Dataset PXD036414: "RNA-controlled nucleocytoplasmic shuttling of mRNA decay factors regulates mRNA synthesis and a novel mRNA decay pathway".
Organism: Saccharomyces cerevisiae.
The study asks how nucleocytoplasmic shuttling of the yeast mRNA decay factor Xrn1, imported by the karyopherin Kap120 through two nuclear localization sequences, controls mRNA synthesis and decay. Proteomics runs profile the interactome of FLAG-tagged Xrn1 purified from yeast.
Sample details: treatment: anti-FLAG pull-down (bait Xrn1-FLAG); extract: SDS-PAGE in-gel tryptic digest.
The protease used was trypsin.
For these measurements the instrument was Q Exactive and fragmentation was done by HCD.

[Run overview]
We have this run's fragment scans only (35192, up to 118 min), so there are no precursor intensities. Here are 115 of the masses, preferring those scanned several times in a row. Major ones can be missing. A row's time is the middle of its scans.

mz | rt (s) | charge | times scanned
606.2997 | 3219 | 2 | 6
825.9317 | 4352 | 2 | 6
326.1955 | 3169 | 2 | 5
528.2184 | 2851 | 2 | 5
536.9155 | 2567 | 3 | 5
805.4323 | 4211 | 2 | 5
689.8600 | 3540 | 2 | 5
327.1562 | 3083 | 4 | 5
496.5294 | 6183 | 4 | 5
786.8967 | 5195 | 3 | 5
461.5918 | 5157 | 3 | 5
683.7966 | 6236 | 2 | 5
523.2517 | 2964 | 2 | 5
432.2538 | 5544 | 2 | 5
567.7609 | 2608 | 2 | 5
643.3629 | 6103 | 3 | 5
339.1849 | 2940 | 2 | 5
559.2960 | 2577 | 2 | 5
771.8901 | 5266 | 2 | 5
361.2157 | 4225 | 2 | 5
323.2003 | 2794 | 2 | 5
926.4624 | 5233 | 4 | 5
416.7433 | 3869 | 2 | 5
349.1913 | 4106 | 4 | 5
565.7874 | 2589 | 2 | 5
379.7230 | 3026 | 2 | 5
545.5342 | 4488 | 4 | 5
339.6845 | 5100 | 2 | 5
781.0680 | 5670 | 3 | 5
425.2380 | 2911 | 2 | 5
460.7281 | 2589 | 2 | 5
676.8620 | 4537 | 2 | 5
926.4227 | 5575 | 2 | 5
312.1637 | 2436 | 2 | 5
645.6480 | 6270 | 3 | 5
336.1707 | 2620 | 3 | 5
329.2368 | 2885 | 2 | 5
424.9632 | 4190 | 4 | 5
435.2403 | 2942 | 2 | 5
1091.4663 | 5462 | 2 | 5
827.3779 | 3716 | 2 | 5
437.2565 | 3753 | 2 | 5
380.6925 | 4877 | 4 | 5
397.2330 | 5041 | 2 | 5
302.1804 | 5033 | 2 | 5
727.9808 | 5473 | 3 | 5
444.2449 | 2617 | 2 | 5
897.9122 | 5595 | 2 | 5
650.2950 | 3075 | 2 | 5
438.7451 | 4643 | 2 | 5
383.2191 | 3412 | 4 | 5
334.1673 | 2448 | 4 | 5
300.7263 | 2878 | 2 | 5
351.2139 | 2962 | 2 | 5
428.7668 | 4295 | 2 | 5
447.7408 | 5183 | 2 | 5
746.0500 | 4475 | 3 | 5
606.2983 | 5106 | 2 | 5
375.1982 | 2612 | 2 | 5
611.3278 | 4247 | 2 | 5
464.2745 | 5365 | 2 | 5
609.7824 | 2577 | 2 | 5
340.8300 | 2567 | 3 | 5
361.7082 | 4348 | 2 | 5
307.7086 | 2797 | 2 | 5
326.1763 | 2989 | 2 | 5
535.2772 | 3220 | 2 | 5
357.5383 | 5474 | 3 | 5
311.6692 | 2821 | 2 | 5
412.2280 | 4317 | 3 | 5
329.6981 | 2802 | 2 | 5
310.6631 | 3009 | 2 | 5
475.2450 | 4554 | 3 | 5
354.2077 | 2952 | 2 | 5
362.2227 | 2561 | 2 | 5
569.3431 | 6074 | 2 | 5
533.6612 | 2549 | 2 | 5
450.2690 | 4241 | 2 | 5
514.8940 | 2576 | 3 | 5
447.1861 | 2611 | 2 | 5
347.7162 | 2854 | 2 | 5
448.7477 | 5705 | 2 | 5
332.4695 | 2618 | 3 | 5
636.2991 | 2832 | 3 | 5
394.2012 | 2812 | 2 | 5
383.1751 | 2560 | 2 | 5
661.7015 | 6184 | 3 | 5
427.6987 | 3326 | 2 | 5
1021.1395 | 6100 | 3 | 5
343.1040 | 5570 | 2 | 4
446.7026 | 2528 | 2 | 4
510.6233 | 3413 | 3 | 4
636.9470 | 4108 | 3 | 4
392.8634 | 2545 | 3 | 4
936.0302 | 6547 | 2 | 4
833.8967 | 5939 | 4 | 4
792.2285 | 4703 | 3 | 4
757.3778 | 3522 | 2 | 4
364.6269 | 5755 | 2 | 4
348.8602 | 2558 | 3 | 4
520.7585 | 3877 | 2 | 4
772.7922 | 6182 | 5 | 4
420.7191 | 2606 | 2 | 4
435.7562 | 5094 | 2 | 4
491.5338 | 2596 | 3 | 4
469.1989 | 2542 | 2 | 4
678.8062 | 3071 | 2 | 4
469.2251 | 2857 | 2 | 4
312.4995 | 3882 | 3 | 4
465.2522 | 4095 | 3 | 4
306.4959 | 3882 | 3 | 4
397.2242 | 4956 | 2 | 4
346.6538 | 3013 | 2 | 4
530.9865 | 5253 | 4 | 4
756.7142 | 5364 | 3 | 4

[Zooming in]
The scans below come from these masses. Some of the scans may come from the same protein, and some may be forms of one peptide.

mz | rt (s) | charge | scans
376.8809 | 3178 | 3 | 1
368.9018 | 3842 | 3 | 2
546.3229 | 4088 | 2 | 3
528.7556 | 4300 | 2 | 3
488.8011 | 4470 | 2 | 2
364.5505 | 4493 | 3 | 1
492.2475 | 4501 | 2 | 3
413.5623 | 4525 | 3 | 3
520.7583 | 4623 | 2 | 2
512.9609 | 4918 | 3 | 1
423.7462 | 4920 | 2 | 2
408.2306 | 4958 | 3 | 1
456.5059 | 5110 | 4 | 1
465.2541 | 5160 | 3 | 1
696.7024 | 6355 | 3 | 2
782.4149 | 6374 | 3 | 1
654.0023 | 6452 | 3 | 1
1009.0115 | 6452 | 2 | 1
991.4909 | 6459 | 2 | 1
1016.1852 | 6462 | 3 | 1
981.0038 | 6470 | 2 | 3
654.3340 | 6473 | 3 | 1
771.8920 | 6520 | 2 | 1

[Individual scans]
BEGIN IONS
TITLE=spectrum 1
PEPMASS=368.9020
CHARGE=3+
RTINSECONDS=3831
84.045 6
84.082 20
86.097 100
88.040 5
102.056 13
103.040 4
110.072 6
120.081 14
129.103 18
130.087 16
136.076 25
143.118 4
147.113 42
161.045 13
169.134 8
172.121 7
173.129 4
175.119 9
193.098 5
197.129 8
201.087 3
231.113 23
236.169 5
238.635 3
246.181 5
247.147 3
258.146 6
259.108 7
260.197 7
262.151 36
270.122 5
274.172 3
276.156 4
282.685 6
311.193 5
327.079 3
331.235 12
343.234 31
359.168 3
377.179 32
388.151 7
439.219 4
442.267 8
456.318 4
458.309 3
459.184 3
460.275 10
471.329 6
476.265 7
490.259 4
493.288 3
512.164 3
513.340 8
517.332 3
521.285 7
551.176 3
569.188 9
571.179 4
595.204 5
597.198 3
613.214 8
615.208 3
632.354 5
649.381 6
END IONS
Fragment assignments: y1 +K = 147.113; y2 +V = 246.181; y3 +P = 343.234; y3 2+ = 172.121; y4 +I = 456.318; y5 +G = 513.340; b4 = 493.288; b4 2+ = 247.147; b6 +VG = 649.381; y1-H2O = 129.103; y1-NH3 = 130.087; b4-NH3 = 476.265; b4-NH3 2+ = 238.635; b6-NH3 = 632.354; immonium K-NH3 = 84.082; immonium L/I = 86.097; immonium H = 110.072
Top hit: KHINVGIPVK [confident]

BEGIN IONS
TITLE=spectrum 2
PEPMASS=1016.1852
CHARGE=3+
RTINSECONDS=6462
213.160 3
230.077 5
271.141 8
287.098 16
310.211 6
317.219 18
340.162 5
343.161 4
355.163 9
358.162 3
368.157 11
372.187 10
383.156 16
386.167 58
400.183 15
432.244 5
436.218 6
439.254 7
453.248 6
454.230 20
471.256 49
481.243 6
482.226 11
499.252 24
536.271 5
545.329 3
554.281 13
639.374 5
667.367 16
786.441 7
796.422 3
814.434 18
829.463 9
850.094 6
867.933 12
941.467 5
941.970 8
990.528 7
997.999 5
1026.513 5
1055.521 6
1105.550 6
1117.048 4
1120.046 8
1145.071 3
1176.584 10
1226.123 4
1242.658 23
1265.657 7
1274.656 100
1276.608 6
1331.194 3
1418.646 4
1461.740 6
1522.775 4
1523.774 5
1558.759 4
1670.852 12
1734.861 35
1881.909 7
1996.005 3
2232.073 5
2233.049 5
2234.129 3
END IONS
Fragment assignments: y3 +GIK = 317.219; y4 +D = 432.244; y5 +L = 545.329; y9 = 990.528; y10 +D = 1105.550; y14 = 1522.775; y16 +PD = 1734.861; y16 2+ = 867.933; y17 +F = 1881.909; y17 2+ = 941.467; y18 2+ +L = 997.999; y19 2+ +D = 1055.521; y20 2+ +E = 1120.046; y21 2+ +L = 1176.584; y22 2+ +V = 1226.123; y23 2+ +P = 1274.656; y24 2+ +I = 1331.194; b3 +VGN = 271.141; b4 +D = 386.167; b5 +I = 499.252; y16-CH4SO = 1670.852; b4-H2O = 368.157; b5-H2O = 481.243; b5-NH3 = 482.226; a5 = 471.256; parent 2+ = 1523.774; internal-VL = 213.160; internal-ND = 230.077; internal-GND = 287.098; internal-IPV = 310.211; internal-NDI = 343.161; internal-LED = 358.162; internal-GNDI = 400.183; internal-PVLE = 439.254; internal-PVLED = 554.281; internal-PVLEDL = 667.367; y17 2+ isotope = 941.970
Top hit: VGNDIPVLEDLFPDTSTKDAM(+15.99)NLLDGIK [confident]

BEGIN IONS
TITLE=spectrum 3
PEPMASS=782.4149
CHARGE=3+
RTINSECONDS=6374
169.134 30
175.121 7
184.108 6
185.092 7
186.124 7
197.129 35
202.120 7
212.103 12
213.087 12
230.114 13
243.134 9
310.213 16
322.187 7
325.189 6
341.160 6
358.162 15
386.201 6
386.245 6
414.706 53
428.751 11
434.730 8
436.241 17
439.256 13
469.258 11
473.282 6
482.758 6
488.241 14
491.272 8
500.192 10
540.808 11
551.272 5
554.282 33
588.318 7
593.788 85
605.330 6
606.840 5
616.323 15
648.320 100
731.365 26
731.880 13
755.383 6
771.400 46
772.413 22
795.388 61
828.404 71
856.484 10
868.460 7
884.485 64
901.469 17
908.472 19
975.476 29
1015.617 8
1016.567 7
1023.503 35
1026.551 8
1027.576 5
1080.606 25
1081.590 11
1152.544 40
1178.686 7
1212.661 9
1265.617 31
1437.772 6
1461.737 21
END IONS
Fragment assignments: y4 = 436.241; y5 +D = 551.272; y6 +P = 648.320; y7 +F = 795.388; y8 +L = 908.472; y9 +D = 1023.503; y10 +E = 1152.544; y11 +L = 1265.617; y13 +PV = 1461.737; b3 +LSK(+57.02) = 386.245; b7 = 771.400; b7 2+ = 386.201; b8 +I = 884.485; b9 2+ +P = 491.272; b10 +V = 1080.606; b10 2+ = 540.808; b13 +LED = 1437.772; b9-NH3 2+ = 482.758; a8 = 856.484; internal-PV-CO = 169.134; internal-PD-CO = 185.092; internal-PV = 197.129; internal-PD = 213.087; internal-LE = 243.134; internal-IPV = 310.213; internal-LED = 358.162; internal-PVLE = 439.256; internal-PVLED = 554.282
Top hit: LSK(+57.02)VGNDIPVLEDLFPDTSTK [tentative] / (+57.02)-LSKVGNDIPVLEDLFPDTSTK [doubtful] / LSKVGND(+57.02)IPVLEDLFPDTSTK [doubtful]

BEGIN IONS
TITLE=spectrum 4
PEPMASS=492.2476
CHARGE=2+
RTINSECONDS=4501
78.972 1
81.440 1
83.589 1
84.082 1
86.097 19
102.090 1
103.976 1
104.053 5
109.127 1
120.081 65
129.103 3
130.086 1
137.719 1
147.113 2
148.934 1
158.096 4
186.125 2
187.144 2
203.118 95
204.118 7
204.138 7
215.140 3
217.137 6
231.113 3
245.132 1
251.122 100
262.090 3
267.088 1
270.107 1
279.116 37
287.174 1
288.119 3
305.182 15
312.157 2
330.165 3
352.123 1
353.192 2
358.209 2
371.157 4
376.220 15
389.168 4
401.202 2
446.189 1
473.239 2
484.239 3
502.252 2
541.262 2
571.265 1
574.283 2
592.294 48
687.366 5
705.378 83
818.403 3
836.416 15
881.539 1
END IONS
Fragment assignments: y1 +K = 147.113; y3 +TG = 305.182; y4 +A = 376.220; y6 +TD = 592.294; y7 +I = 705.378; y7 2+ = 353.192; y8 +M = 836.416; b2 +FM = 279.116; y1-H2O = 129.103; y1-NH3 = 130.086; y2-H2O = 186.125; y3-H2O = 287.174; y4-H2O = 358.209; y5-H2O = 473.239; y6-H2O = 574.283; y7-H2O = 687.366; y8-H2O = 818.403; a2 = 251.122; internal-IT-CO = 187.144; internal-IT = 215.140; internal-MI-CO = 217.137; internal-MI = 245.132; internal-TDA-H2O = 270.107; internal-TDA = 288.119; internal-ITD-H2O = 312.157; internal-ITD = 330.165; internal-TDAT = 389.168; internal-ITDA = 401.202; immonium K-NH3 = 84.082; immonium L/I = 86.097; immonium M = 104.053; immonium F = 120.081
Top hit: FMITDATGK [confident]

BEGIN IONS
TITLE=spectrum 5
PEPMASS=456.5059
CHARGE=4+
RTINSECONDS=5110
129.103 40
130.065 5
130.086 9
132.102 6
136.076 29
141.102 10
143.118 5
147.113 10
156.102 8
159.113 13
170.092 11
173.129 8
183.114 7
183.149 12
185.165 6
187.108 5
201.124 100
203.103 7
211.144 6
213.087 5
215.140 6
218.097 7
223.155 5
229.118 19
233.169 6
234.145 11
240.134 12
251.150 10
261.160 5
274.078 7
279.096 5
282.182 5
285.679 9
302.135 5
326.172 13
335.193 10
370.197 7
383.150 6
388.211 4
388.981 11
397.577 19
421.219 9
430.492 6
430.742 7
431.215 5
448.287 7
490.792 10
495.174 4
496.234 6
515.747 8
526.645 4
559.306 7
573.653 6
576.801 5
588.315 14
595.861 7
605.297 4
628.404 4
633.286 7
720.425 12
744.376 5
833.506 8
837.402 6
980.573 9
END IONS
Fragment assignments: y1 +K = 147.113; y2 +S = 234.145; y3 +T = 335.193; y6 +SK(+57.02)I = 720.425; y7 +L = 833.506; y8 +F = 980.573; y8 2+ = 490.792; y10 2+ +PL = 595.861; y10 3+ = 397.577; y13 3+ +HLH = 526.645; b3 +NMH = 383.150; b4 +L = 496.234; y1-H2O = 129.103; y1-NH3 = 130.086; a2 = 218.097; internal-HLH = 388.211
Top hit: NMHLHPLFLSK(+57.02)ITSK [leaning]

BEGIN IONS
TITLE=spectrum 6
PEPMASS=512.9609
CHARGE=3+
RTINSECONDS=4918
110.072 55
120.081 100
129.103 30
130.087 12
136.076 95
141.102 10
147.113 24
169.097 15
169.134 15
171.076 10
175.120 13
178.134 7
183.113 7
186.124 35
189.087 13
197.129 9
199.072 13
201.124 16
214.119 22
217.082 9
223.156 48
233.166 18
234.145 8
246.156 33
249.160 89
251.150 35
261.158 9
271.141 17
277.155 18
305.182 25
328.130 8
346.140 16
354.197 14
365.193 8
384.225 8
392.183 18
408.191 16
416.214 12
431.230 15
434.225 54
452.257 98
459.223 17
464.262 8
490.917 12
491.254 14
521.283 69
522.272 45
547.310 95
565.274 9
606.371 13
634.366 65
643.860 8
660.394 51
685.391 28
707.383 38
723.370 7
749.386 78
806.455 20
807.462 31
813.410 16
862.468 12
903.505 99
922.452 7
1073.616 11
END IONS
Fragment assignments: y1 +R = 175.120; y2 +A = 246.156; y4 +FE = 522.272; y5 +K(+57.02) = 707.383; y5 2+ = 354.197; y6 +V = 806.455; y7 +P = 903.505; y7 2+ = 452.257; y9 +GI = 1073.616; y11 2+ +NV = 643.860; b2 +HI = 251.150; b3 +N = 365.193; b4 +V = 464.262; b5 +G = 521.283; b6 +I = 634.366; a2 = 223.156; a6 = 606.371; internal-PV-CO = 169.134; internal-NV-CO = 186.124; internal-PV = 197.129; internal-NV = 214.119; internal-NVG = 271.141; internal-INVG = 384.225; immonium H = 110.072; immonium F = 120.081
Top hit: HINVGIPVK(+57.02)FEAR [fairly confident]

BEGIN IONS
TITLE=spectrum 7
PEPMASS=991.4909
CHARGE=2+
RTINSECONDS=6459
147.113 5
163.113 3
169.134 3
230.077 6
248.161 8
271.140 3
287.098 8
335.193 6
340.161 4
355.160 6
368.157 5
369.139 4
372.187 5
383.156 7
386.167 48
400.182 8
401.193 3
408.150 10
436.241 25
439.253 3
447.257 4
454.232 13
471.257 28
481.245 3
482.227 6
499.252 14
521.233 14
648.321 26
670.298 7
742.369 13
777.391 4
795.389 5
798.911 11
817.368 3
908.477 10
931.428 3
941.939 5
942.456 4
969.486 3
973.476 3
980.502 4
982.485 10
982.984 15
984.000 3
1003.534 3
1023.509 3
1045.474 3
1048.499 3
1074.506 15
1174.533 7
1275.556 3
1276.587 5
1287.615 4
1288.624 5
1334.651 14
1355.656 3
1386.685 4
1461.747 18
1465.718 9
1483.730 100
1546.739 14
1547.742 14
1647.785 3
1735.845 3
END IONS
Against scan 2, the neutral mass is about 1064.57 Da lighter. Recurring here: that scan's b3, b4 and b5. Moved by the same mass, divided by the ion's charge: scan 2's y23 2+ to 742.369 (y13 2+ here), y24 2+ to 798.911 (y14 2+ here).
Fragment assignments: y1 +K = 147.113; y2 +T = 248.161; y3 +S = 335.193; y4 +T = 436.241; y6 +PD = 648.321; y7 +F = 795.389; y8 +L = 908.477; y9 +D = 1023.509; y10 +E(+21.98) = 1174.533; y11 +L = 1287.615; y12 +V = 1386.685; y13 +P = 1483.730; y13 2+ = 742.369; y14 2+ +I = 798.911; b3 +VGN = 271.140; b4 +D = 386.167; b5 +I = 499.252; b10 = 1074.506; b12 +LF = 1334.651; b14 +PD = 1546.739; b15 +T = 1647.785; y13-H2O = 1465.718; b4-H2O = 368.157; b4-NH3 = 369.139; b5-H2O = 481.245; b5-NH3 = 482.227; b9-NH3 = 942.456; a5 = 471.257; parent-H2O 2+ = 982.485; parent-NH3 2+ = 982.984; internal-ND = 230.077; internal-GND = 287.098; internal-GNDI = 400.182; y11 isotope = 1288.624; b14 isotope = 1547.742
Top hit: VGNDIPVLEDLFPDTSTK and a sodium ion in place of a proton (+21.982 Da), position not fixed by the fragments [fairly confident]

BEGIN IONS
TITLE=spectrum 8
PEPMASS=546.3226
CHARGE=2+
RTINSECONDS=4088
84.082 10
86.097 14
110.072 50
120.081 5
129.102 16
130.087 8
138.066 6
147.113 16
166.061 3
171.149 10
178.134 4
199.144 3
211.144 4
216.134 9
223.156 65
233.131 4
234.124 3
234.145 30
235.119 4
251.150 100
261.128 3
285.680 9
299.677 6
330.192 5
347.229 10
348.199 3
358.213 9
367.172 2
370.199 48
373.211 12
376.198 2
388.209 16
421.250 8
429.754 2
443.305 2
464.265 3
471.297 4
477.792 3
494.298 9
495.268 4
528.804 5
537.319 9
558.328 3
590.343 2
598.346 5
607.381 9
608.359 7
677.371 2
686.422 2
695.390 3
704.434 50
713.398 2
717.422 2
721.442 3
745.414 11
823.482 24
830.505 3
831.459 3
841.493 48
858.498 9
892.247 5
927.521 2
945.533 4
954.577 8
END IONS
Fragment assignments: y1 +K = 147.113; y2 +S = 234.145; y3 +L = 347.229; y4 +F = 494.298; y5 +L = 607.381; y6 +P = 704.434; y7 +H = 841.493; y7 2+ = 421.250; y8 +L = 954.577; y8 2+ = 477.792; b2 +HL = 251.150; b3 +H = 388.209; b5 +PL = 598.346; b5 2+ = 299.677; b6 +F = 745.414; b6 2+ = 373.211; b7 +L = 858.498; b7 2+ = 429.754; b8 +S = 945.533; y1-H2O = 129.102; y1-NH3 = 130.087; y2-H2O = 216.134; y6-H2O = 686.422; y7-H2O = 823.482; b3-H2O = 370.199; b8-H2O = 927.521; b8-H2O 2+ = 464.265; a2 = 223.156; a6 = 717.422; a7 = 830.505; parent-H2O 2+ = 537.319; internal-PL = 211.144; internal-HP = 235.119; internal-PLF = 358.213; internal-PLFL = 471.297; internal-HPLF = 495.268; internal-PLFLS = 558.328; immonium K-NH3 = 84.082; immonium L/I = 86.097; immonium H = 110.072; immonium F = 120.081
Top hit: HLHPLFLSK [confident]

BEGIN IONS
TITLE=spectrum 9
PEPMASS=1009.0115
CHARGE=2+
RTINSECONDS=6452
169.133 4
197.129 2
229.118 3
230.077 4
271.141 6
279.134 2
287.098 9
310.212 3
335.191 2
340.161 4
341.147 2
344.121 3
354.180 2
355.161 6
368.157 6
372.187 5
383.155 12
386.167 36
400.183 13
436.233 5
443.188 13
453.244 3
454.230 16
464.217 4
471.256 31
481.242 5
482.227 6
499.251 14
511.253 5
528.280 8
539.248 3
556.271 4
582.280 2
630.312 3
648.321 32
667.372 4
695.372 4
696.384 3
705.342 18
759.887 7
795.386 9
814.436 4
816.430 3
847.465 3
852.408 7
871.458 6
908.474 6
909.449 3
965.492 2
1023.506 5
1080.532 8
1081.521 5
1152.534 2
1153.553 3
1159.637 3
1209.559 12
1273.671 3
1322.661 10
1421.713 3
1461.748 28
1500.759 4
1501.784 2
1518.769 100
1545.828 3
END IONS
Fragment assignments: y3 +STK = 335.191; y6 +PDT = 648.321; y7 +F = 795.386; y8 +L = 908.474; y9 +D(+57.02) = 1080.532; y10 +E = 1209.559; y11 +L = 1322.661; y12 +V = 1421.713; y13 +P = 1518.769; y13 2+ = 759.887; y14 2+ +I = 816.430; b3 +VGN = 271.141; b4 +D = 386.167; b5 +I = 499.251; b7 +PV = 695.372; y6-H2O = 630.312; y13-H2O = 1500.759; b4-H2O = 368.157; b5-H2O = 481.242; b5-NH3 = 482.227; a5 = 471.256; internal-PV-CO = 169.133; internal-PV = 197.129; internal-DI = 229.118; internal-ND = 230.077; internal-GND = 287.098; internal-IPV = 310.212; internal-GNDI = 400.183
Top hit: VGNDIPVLED(+57.02)LFPDTSTK [doubtful] / VGNDIPVLE(+57.02)DLFPDTSTK [doubtful]

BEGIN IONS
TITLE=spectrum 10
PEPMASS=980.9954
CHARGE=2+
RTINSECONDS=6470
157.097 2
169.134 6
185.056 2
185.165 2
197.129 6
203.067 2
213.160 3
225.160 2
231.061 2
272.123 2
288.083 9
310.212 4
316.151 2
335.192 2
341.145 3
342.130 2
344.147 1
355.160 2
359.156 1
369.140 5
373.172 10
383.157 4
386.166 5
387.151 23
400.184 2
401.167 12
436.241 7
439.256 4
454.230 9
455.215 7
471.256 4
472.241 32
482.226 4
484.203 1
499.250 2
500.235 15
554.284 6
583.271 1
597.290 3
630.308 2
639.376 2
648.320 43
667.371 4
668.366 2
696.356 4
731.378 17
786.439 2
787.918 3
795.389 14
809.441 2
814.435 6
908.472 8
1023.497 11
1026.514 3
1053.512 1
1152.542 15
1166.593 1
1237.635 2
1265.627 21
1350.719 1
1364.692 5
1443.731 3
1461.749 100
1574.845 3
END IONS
Against scan 7, the neutral mass is about 20.99 Da lighter. The peaks in common include that scan's y3, y4, y6, y7, y8 and y9. Shifted by that mass: scan 7's b10 to 1053.512.
Fragment assignments: y3 +STK = 335.192; y4 +T = 436.241; y6 +PD = 648.320; y7 +F = 795.389; y8 +L = 908.472; y9 +D = 1023.497; y10 +E = 1152.542; y11 +L = 1265.627; y12 +V = 1364.692; y13 +P = 1461.749; y13 2+ = 731.378; y14 +I = 1574.845; y14 2+ = 787.918; b2 +VG = 157.097; b3 +N(+0.98) = 272.123; b4 +D = 387.151; b5 +I = 500.235; b6 +P = 597.290; b7 +V = 696.356; b8 +L = 809.441; b10 +ED = 1053.512; b11 +L = 1166.593; y6-H2O = 630.308; y13-H2O = 1443.731; b4-H2O = 369.140; b5-H2O = 482.226; a4 = 359.156; a5 = 472.241; a7 = 668.366; internal-PV-CO = 169.134; internal-VL-CO = 185.165; internal-PV = 197.129; internal-N(+0.98)D-CO = 203.067; internal-VL = 213.160; internal-N(+0.98)D = 231.061; internal-GN(+0.98)D = 288.083; internal-IPV = 310.212; internal-N(+0.98)DI = 344.147; internal-GN(+0.98)DI = 401.167; internal-PVLE = 439.256; internal-PVLED = 554.284; internal-PVLEDL = 667.371
Top hit: VGN(+0.98)DIPVLEDLFPDTSTK [confident]

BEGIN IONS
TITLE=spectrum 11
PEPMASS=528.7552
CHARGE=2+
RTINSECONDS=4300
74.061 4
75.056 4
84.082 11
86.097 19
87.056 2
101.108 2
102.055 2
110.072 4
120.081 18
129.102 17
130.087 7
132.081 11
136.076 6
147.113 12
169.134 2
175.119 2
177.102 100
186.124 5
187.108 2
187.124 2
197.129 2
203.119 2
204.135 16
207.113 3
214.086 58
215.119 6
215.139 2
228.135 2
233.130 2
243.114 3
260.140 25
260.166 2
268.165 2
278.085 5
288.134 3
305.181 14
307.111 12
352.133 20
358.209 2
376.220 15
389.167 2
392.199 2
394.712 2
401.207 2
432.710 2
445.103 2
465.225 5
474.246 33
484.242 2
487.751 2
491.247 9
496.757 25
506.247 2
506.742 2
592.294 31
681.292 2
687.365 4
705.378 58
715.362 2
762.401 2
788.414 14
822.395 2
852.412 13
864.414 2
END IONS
Relative to scan 4, this peptide measures about 73.02 Da heavier. Recurring here: that scan's y1, y3, y4, y6 and y7. Shifted by that mass: that scan's b2 to 352.133.
Fragment assignments: y1 +K = 147.113; y2 +G = 204.135; y3 +T = 305.181; y4 +A = 376.220; y5 +D = 491.247; y6 +T = 592.294; y7 +I = 705.378; y8 +M(+15.99) = 852.412; b2 +(+57.02)-FM(+15.99) = 352.133; b5 +ITD = 681.292; y1-H2O = 129.102; y1-NH3 = 130.087; y2-H2O = 186.124; y2-NH3 = 187.108; y4-H2O = 358.209; y6-NH3 2+ = 288.134; y7-H2O = 687.365; y8-CH4SO = 788.414; a1 = 177.102; parent-CH4SO 2+ = 496.757; internal-IT-H2O = 197.129; internal-IT = 215.139; internal-TDAT = 389.167; immonium T = 74.061; immonium K-NH3 = 84.082; immonium L/I = 86.097; immonium K = 101.108; immonium F = 120.081
Top hit: (+57.02)-FM(+15.99)ITDATGK [fairly confident]

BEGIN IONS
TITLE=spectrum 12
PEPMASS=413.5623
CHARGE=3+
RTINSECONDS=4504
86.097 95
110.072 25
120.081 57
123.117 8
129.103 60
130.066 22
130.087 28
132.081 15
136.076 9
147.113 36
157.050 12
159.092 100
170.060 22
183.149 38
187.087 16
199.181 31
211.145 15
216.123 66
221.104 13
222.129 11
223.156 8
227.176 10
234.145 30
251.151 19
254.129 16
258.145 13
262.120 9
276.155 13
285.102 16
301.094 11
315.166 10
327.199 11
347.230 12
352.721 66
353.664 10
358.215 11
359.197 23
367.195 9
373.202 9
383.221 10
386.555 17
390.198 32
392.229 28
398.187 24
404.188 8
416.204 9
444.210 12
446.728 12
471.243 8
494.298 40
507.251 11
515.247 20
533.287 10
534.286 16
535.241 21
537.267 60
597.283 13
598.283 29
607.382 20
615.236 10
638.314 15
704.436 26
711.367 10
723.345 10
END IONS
Relative to scan 8, this peptide measures about 147.03 Da heavier. Shared peaks include scan 8's y1, y2, y3, y4, y5 and y6. Moved by the same mass, divided by the ion's charge: scan 8's b2 to 398.187 (b3 here), b3 to 535.241 (b4 here), b6 2+ to 446.728 (b7 2+ here).
Fragment assignments: y1 +K = 147.113; y2 +S = 234.145; y3 +L = 347.230; y4 +F = 494.298; y5 +L = 607.382; y6 +P = 704.436; y6 2+ = 352.721; b2 +M(+15.99)H = 285.102; b3 +L = 398.187; b4 +H = 535.241; b7 2+ +PLF = 446.728; y1-H2O = 129.103; y1-NH3 = 130.087; b2-CH4SO = 221.104; a4 = 507.251; parent-CH4SO 3+ = 392.229; internal-PLF = 358.215; immonium L/I = 86.097; immonium H = 110.072; immonium F = 120.081
Top hit: M(+15.99)HLHPLFLSK [confident]

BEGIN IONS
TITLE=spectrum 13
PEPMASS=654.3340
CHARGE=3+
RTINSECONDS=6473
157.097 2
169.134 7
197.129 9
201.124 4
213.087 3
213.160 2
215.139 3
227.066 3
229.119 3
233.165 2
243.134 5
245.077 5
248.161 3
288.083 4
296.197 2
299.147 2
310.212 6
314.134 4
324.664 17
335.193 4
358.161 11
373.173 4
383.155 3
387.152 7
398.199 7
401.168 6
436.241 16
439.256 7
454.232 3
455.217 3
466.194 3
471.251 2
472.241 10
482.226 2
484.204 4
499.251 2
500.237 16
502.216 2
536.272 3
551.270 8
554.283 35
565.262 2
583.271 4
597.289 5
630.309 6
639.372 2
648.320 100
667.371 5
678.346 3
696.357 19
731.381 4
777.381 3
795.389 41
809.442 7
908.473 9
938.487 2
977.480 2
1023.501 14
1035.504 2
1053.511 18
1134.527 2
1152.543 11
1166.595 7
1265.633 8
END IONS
Same neutral mass as scan 10, in a different charge state and at about the same time. Recurring here: that scan's y4, y6, y7, y8, y9, y10, y11 and y13 2+.
Fragment assignments: y2 +TK = 248.161; y3 +S = 335.193; y4 +T = 436.241; y5 +D = 551.270; y6 +P = 648.320; y6 2+ = 324.664; y7 +F = 795.389; y7 2+ = 398.199; y8 +L = 908.473; y9 +D = 1023.501; y10 +E = 1152.543; y11 +L = 1265.633; y13 2+ +PV = 731.381; b2 +VG = 157.097; b4 +N(+0.98)D = 387.152; b5 +I = 500.237; b6 +P = 597.289; b7 +V = 696.357; b8 +L = 809.442; b9 +E = 938.487; b10 +D = 1053.511; b11 +L = 1166.595; y6-H2O = 630.309; y7-H2O = 777.381; y10-H2O = 1134.527; b5-H2O = 482.226; b7-H2O = 678.346; b10-H2O = 1035.504; a5 = 472.241; internal-PV-CO = 169.134; internal-PV = 197.129; internal-DI-CO = 201.124; internal-PD = 213.087; internal-VL = 213.160; internal-LE-CO = 215.139; internal-ED-H2O = 227.066; internal-DI = 229.119; internal-LE = 243.134; internal-ED = 245.077; internal-GN(+0.98)D = 288.083; internal-IPV = 310.212; internal-PDT = 314.134; internal-LED = 358.161; internal-GN(+0.98)DI = 401.168; internal-PVLE = 439.256; internal-PDTST = 502.216; internal-PVLED = 554.283; internal-PVLEDL = 667.371
Top hit: VGN(+0.98)DIPVLEDLFPDTSTK [fairly confident]

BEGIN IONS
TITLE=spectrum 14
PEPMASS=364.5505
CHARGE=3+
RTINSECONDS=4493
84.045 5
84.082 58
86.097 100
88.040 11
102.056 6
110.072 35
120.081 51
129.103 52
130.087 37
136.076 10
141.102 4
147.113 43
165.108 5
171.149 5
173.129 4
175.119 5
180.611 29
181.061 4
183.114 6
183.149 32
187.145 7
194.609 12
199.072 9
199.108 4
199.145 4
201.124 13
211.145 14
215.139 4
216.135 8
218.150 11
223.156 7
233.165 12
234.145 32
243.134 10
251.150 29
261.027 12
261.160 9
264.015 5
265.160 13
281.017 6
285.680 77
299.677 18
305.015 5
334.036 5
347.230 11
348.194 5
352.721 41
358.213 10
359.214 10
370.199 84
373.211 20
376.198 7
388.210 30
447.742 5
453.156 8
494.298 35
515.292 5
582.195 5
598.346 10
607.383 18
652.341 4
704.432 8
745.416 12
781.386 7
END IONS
Same neutral mass as scan 8, at another charge, but 7 min later. The peaks in common include scan 8's b6, b6 2+, y1, y2, y3, y4, y5 and y6.
Fragment assignments: y1 +K = 147.113; y2 +S = 234.145; y3 +L = 347.230; y4 +F = 494.298; y5 +L = 607.383; y6 +P = 704.432; y6 2+ = 352.721; b2 +HL = 251.150; b3 +H = 388.210; b3 2+ = 194.609; b4 2+ +P = 243.134; b5 +L = 598.346; b5 2+ = 299.677; b6 +F = 745.416; b6 2+ = 373.211; y1-H2O = 129.103; y1-NH3 = 130.087; y2-H2O = 216.135; b3-H2O = 370.199; a2 = 223.156; internal-LS-CO = 173.129; internal-LS-H2O = 183.114; internal-PL-CO = 183.149; internal-LS = 201.124; internal-PL = 211.145; internal-LF-CO = 233.165; internal-LF = 261.160; internal-FLS = 348.194; internal-PLF = 358.213; immonium K-NH3 = 84.082; immonium L/I = 86.097; immonium H = 110.072; immonium F = 120.081
Top hit: HLHPLFLSK [confident]

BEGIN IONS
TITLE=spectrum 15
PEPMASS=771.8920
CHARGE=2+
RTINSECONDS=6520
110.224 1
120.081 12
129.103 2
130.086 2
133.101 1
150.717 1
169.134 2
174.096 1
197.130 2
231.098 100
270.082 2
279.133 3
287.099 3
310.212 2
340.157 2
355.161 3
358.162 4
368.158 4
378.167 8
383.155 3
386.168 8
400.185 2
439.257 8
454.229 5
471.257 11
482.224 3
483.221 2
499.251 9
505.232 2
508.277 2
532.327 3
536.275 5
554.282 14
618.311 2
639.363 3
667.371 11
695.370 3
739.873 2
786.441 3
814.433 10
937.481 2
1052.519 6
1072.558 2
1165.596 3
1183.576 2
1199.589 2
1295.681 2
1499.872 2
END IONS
Compared with scan 2, the neutral mass is about 1503.76 Da lighter. The peaks in common include that scan's b4 and b5. Shifted by that mass: scan 2's y16 to 231.098 (y2 here).
Fragment assignments: y2 +PD = 231.098; y3 +F = 378.167; b4 = 386.168; b5 +I = 499.251; b7 +PV = 695.370; b9 +LE = 937.481; b10 +D = 1052.519; b11 +L = 1165.596; b4-H2O = 368.158; b5-NH3 = 482.224; a2 = 129.103; a5 = 471.257; internal-PV-CO = 169.134; internal-PV = 197.130; internal-GND = 287.099; internal-IPV = 310.212; internal-LED = 358.162; internal-GNDI = 400.185; internal-PVLE = 439.257; internal-EDLF = 505.232; internal-PVLED = 554.282; immonium F = 120.081
Top hit: VGNDIPVLEDLFPD [confident]

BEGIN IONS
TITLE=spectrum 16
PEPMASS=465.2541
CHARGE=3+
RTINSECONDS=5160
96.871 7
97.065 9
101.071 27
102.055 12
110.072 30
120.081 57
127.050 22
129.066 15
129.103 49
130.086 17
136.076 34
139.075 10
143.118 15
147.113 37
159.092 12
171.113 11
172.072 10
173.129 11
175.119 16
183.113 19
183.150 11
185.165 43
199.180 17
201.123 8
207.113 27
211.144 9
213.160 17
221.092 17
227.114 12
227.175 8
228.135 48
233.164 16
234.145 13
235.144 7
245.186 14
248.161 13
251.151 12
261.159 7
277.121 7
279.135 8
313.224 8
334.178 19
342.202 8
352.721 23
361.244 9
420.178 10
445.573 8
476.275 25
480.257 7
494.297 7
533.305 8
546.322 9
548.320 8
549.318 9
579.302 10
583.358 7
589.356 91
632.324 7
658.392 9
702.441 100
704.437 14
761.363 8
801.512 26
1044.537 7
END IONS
Relative to scan 8, the neutral mass is about 302.11 Da heavier. Shared peaks include scan 8's y1, y2, y4 and y6.
Fragment assignments: y1 +K = 147.113; y2 +S = 234.145; y4 +FL = 494.297; y6 +PL = 704.437; y6 2+ = 352.721; y9 2+ +HLH = 546.322; b1 +(+57.02)-N = 172.072; y1-H2O = 129.103; y1-NH3 = 130.086; immonium H = 110.072; immonium F = 120.081
Top hit: (+57.02)-NMHLHPLFLSK [leaning]

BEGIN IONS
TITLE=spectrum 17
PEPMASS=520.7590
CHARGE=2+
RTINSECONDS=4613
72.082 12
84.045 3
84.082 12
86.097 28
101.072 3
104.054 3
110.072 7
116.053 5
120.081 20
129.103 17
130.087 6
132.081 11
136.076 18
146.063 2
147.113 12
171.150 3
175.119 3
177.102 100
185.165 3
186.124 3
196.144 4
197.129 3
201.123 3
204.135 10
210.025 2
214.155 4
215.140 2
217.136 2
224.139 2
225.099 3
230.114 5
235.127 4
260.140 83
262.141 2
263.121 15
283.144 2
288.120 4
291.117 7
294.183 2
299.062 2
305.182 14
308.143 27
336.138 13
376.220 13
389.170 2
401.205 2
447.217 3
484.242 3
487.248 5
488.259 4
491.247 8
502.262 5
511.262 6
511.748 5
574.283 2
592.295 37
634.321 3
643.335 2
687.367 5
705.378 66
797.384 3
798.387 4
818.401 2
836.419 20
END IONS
Relative to scan 4, this peptide measures about 57.02 Da heavier. Shared peaks include that scan's y1, y3, y4, y6, y7 and y8. Moved by the same mass: scan 4's b2 to 336.138.
Fragment assignments: y1 +K = 147.113; y2 +G = 204.135; y3 +T = 305.182; y4 +A = 376.220; y5 +D = 491.247; y6 +T = 592.295; y7 +I = 705.378; y8 +M = 836.419; b2 +(+57.02)-FM = 336.138; y1-H2O = 129.103; y1-NH3 = 130.087; y2-H2O = 186.124; y6-H2O = 574.283; y7-H2O = 687.367; y8-H2O = 818.401; a1 = 177.102; a2 = 308.143; parent-H2O 2+ = 511.748; internal-IT-H2O = 197.129; internal-IT = 215.140; internal-ATG = 230.114; internal-TDA = 288.120; internal-TDAT = 389.170; internal-ITDA = 401.205; immonium K-NH3 = 84.082; immonium L/I = 86.097; immonium M = 104.054; immonium F = 120.081
Top hit: (+57.02)-FMITDATGK [leaning]

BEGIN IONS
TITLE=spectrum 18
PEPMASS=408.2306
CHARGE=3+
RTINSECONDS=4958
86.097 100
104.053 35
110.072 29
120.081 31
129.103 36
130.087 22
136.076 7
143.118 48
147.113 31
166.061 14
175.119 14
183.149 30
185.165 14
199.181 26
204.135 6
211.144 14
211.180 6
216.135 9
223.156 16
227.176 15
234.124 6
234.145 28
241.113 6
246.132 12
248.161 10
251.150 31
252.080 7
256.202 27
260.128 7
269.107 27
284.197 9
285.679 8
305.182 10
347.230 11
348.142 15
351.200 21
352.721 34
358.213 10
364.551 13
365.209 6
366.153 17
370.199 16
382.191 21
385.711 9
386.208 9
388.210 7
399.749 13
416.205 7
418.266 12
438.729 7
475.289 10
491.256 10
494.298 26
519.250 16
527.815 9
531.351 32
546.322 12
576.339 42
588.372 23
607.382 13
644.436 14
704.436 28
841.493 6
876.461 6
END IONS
Against scan 12, the neutral mass is about 16.00 Da lighter. The peaks in common include that scan's y1, y2, y3, y4, y5, y6 and y6 2+. Shifted by that mass, divided by the ion's charge: scan 12's b2 to 269.107, b3 to 382.191, b4 to 519.250, b7 2+ to 438.729.
Fragment assignments: y1 +K = 147.113; y2 +S = 234.145; y3 +L = 347.230; y4 +F = 494.298; y5 +L = 607.382; y6 +P = 704.436; y6 2+ = 352.721; y7 +H = 841.493; y9 2+ +HL = 546.322; y9 3+ = 364.551; b2 +MH = 269.107; b3 +L = 382.191; b4 +H = 519.250; b4 2+ = 260.128; b7 +PLF = 876.461; b7 2+ = 438.729; y1-H2O = 129.103; y1-NH3 = 130.087; y2-H2O = 216.135; a2 = 241.113; a4 = 491.256; internal-PL-CO = 183.149; internal-PL = 211.144; internal-HL-CO = 223.156; internal-HL = 251.150; internal-PLF = 358.213; internal-HLH = 388.210; immonium L/I = 86.097; immonium M = 104.053; immonium H = 110.072; immonium F = 120.081
Top hit: MHLHPLFLSK [confident]

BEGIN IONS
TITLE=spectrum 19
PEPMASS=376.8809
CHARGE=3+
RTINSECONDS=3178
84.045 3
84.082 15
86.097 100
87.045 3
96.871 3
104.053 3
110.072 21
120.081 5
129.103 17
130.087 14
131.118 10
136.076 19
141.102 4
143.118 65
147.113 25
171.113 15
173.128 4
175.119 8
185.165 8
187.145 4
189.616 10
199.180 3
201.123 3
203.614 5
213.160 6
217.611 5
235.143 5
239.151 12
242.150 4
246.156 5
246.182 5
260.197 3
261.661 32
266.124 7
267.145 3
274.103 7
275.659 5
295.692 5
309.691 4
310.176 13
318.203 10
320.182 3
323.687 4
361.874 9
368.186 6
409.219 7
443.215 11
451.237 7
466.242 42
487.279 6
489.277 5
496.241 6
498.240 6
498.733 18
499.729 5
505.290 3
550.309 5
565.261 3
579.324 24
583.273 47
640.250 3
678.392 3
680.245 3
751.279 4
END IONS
Fragment assignments: y1 +R = 175.119; y2 +A = 246.156; y3 +Y = 409.219; y4 +G = 466.242; y5 +L = 579.324; y6 +V = 678.392; b2 +HQ = 266.124; b3 +K(+57.02) = 451.237; b4 +V = 550.309; b4 2+ = 275.659; b3-NH3 2+ = 217.611; b4-NH3 2+ = 267.145; b5-NH3 2+ = 323.687; immonium Q-NH3 = 84.045; immonium L/I = 86.097; immonium H = 110.072; immonium Y = 136.076
Top hit: HQK(+57.02)VLGYAR [fairly confident]

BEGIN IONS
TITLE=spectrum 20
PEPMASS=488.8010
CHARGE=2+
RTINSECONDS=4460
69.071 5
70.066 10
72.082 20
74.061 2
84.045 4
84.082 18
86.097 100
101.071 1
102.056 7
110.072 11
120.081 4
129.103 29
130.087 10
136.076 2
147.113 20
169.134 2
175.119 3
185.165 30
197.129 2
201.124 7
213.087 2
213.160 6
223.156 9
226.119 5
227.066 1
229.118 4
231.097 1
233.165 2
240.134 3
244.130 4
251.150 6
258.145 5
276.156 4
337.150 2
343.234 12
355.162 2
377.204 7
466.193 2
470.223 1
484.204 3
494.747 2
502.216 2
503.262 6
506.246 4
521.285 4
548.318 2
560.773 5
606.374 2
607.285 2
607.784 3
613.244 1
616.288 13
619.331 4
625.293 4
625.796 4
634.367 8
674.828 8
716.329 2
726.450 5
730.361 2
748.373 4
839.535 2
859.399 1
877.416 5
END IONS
Compared with scan 1, the neutral mass is about 128.10 Da lighter. Recurring here: that scan's y1 and y3. Shifted by that mass: that scan's b6 to 521.285 (b5 here).
Fragment assignments: y1 +K = 147.113; y3 +PV = 343.234; y7 = 726.450; y8 +I = 839.535; b2 +HI = 251.150; b5 +NVG = 521.285; b6 +I = 634.367; y1-H2O = 129.103; y1-NH3 = 130.087; a2 = 223.156; a6 = 606.374; internal-PV-CO = 169.134; internal-PV = 197.129; immonium P = 70.066; immonium V = 72.082; immonium K-NH3 = 84.082; immonium L/I = 86.097; immonium H = 110.072
Top hit: HINVGIPVK [confident]

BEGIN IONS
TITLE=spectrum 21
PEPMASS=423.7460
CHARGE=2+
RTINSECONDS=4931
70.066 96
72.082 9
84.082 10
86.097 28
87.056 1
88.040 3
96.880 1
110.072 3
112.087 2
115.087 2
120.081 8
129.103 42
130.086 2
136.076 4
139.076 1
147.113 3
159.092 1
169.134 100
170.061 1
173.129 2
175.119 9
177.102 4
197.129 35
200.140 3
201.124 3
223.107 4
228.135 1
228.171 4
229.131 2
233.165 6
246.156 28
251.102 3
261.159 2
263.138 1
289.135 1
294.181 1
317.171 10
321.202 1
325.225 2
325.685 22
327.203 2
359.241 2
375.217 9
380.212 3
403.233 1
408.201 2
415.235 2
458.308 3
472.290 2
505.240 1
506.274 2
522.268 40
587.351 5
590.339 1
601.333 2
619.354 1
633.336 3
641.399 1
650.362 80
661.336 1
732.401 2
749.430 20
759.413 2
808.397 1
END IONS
Relative to scan 6, this peptide measures about 690.38 Da lighter. Shared peaks include scan 6's y1, y2 and y4.
Fragment assignments: y1 +R = 175.119; y2 +A = 246.156; y4 +FE = 522.268; y5 +K = 650.362; y5 2+ = 325.685; y6 +V = 749.430; y6 2+ = 375.217; b2 +PV = 197.129; b3 +K = 325.225; b4 +F = 472.290; b5 +E = 601.333; y2-NH3 = 229.131; y4-NH3 = 505.240; y5-NH3 = 633.336; y5-NH3 2+ = 317.171; y6-NH3 = 732.401; b4-NH3 2+ = 228.135; a2 = 169.134; parent-NH3 2+ = 415.235; internal-VK = 228.171; immonium P = 70.066; immonium V = 72.082; immonium K-NH3 = 84.082; immonium R-NH3 = 112.087; immonium F = 120.081
Top hit: PVKFEAR [confident]

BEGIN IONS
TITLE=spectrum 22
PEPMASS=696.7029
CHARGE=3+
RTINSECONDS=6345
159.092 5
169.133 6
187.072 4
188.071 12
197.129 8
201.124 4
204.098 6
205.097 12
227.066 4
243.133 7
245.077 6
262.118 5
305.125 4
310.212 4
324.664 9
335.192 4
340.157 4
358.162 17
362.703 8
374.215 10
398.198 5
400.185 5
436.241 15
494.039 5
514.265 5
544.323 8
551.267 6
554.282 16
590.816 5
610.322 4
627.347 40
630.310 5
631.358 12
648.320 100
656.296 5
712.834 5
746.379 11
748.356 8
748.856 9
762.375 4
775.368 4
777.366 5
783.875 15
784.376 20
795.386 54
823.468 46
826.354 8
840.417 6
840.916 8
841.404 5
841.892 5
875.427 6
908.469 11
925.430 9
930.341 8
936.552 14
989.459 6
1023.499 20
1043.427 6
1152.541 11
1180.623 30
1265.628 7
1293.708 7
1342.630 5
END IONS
Relative to scan 7, the neutral mass is about 106.12 Da heavier. The peaks in common include that scan's y3, y4, y6, y7, y8 and y9. Shifted by that mass: scan 7's b10 to 1180.623 (b11 here).
Fragment assignments: y3 +STK = 335.192; y4 +T = 436.241; y5 +D = 551.267; y6 +P = 648.320; y6 2+ = 324.664; y7 +F = 795.386; y7 2+ = 398.198; y8 +L = 908.469; y9 +D = 1023.499; y10 +E = 1152.541; y11 +L = 1265.628; b5 = 514.265; b6 +I = 627.347; b7 2+ +P = 362.703; b8 +V = 823.468; b9 +L = 936.552; b11 +ED = 1180.623; b11 2+ = 590.816; b12 +L = 1293.708; y6-H2O = 630.310; b6-NH3 = 610.322; internal-PV-CO = 169.133; internal-PV = 197.129; internal-ED-H2O = 227.066; internal-LE = 243.133; internal-ED = 245.077; internal-IPV = 310.212; internal-LED = 358.162; internal-GNDI = 400.185; internal-PVLED = 554.282
Top hit: KVGNDIPVLEDLFPDTSTK [confident]

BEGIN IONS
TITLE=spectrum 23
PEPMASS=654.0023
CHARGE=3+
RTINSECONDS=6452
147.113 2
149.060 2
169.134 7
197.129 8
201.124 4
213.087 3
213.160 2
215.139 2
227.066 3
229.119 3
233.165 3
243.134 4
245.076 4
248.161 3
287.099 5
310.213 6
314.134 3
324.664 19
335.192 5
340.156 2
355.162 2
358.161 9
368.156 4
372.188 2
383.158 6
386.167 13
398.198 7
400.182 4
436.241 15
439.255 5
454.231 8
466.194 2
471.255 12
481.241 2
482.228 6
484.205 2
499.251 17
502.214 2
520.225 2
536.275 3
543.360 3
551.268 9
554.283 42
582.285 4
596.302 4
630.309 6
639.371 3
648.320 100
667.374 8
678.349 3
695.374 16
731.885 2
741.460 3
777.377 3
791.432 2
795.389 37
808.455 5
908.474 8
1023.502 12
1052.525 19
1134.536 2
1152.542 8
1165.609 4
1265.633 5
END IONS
Against scan 10, the neutral mass is about 0.99 Da lighter. Shared peaks include scan 10's y3, y4, y6, y7, y8, y9, y10 and y11. Shifted by that mass: scan 10's b4 to 386.167, b5 to 499.251, b6 to 596.302, b7 to 695.374, b8 to 808.455.
Fragment assignments: y1 +K = 147.113; y2 +T = 248.161; y3 +S = 335.192; y4 +T = 436.241; y5 +D = 551.268; y6 +P = 648.320; y6 2+ = 324.664; y7 +F = 795.389; y7 2+ = 398.198; y8 +L = 908.474; y9 +D = 1023.502; y10 +E = 1152.542; y11 +L = 1265.633; b4 = 386.167; b5 +I = 499.251; b6 +P = 596.302; b7 +V = 695.374; b8 +L = 808.455; b10 +ED = 1052.525; b11 +L = 1165.609; y6-H2O = 630.309; y7-H2O = 777.377; y10-H2O = 1134.536; b4-H2O = 368.156; b5-H2O = 481.241; b5-NH3 = 482.228; b7-NH3 = 678.349; b8-NH3 = 791.432; a5 = 471.255; a7 = 667.374; internal-PV-CO = 169.134; internal-PV = 197.129; internal-DI-CO = 201.124; internal-PD = 213.087; internal-VL = 213.160; internal-LE-CO = 215.139; internal-ED-H2O = 227.066; internal-DI = 229.119; internal-LE = 243.134; internal-ED = 245.076; internal-GND = 287.099; internal-IPV = 310.213; internal-PDT = 314.134; internal-LED = 358.161; internal-GNDI = 400.182; internal-PVLE = 439.255; internal-PDTST = 502.214; internal-PVLED = 554.283
Top hit: VGNDIPVLEDLFPDTSTK [confident]

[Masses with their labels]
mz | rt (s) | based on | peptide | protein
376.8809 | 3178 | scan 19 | HQK(+57.02)VLGYAR | XRN1
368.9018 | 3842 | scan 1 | KHINVGIPVK | XRN1
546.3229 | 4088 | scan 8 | HLHPLFLSK | XRN1
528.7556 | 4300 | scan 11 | (+57.02)-FM(+15.99)ITDATGK | XRN1
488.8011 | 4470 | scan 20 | HINVGIPVK | XRN1
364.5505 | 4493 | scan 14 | HLHPLFLSK | XRN1
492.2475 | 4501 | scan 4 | FMITDATGK | XRN1
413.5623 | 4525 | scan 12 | M(+15.99)HLHPLFLSK | XRN1
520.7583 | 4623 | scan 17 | (+57.02)-FMITDATGK (uncertain) | XRN1, if the peptide is right
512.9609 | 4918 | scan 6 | HINVGIPVK(+57.02)FEAR | XRN1
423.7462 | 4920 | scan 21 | PVKFEAR | XRN1
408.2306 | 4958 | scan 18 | MHLHPLFLSK | XRN1
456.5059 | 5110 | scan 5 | NMHLHPLFLSK(+57.02)ITSK (uncertain) | XRN1, if the peptide is right
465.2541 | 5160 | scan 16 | (+57.02)-NMHLHPLFLSK (uncertain) | XRN1, if the peptide is right
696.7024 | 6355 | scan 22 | KVGNDIPVLEDLFPDTSTK | XRN1
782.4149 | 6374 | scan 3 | LSK(+57.02)VGNDIPVLEDLFPDTSTK (only a guess) | XRN1, if the peptide is right
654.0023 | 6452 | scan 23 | VGNDIPVLEDLFPDTSTK | XRN1
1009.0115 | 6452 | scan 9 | VGNDIPVLED(+57.02)LFPDTSTK (only a guess) | XRN1, if the peptide is right
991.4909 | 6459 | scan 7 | VGNDIPVLEDLFPDTSTK plus a sodium ion in place of a proton (+21.982 Da), site not determined | XRN1
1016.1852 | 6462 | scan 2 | VGNDIPVLEDLFPDTSTKDAM(+15.99)NLLDGIK | XRN1
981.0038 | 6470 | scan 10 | VGN(+0.98)DIPVLEDLFPDTSTK | XRN1
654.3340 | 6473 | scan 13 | VGN(+0.98)DIPVLEDLFPDTSTK | XRN1
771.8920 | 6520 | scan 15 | VGNDIPVLEDLFPD | XRN1

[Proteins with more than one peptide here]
- Scans 1, 2, 4, 6, 7, 8, 10, 11, 12, 13, 14, 15, 18, 19, 20, 21, 22 and 23: 12 peptides of 5'-3' exoribonuclease 1 (XRN1, P22147). These scans cover residues 991-1000, 1005-1035 and 1067-1095 of its 1528 residues. Scans 3, 5, 9, 16 and 17 may belong here too.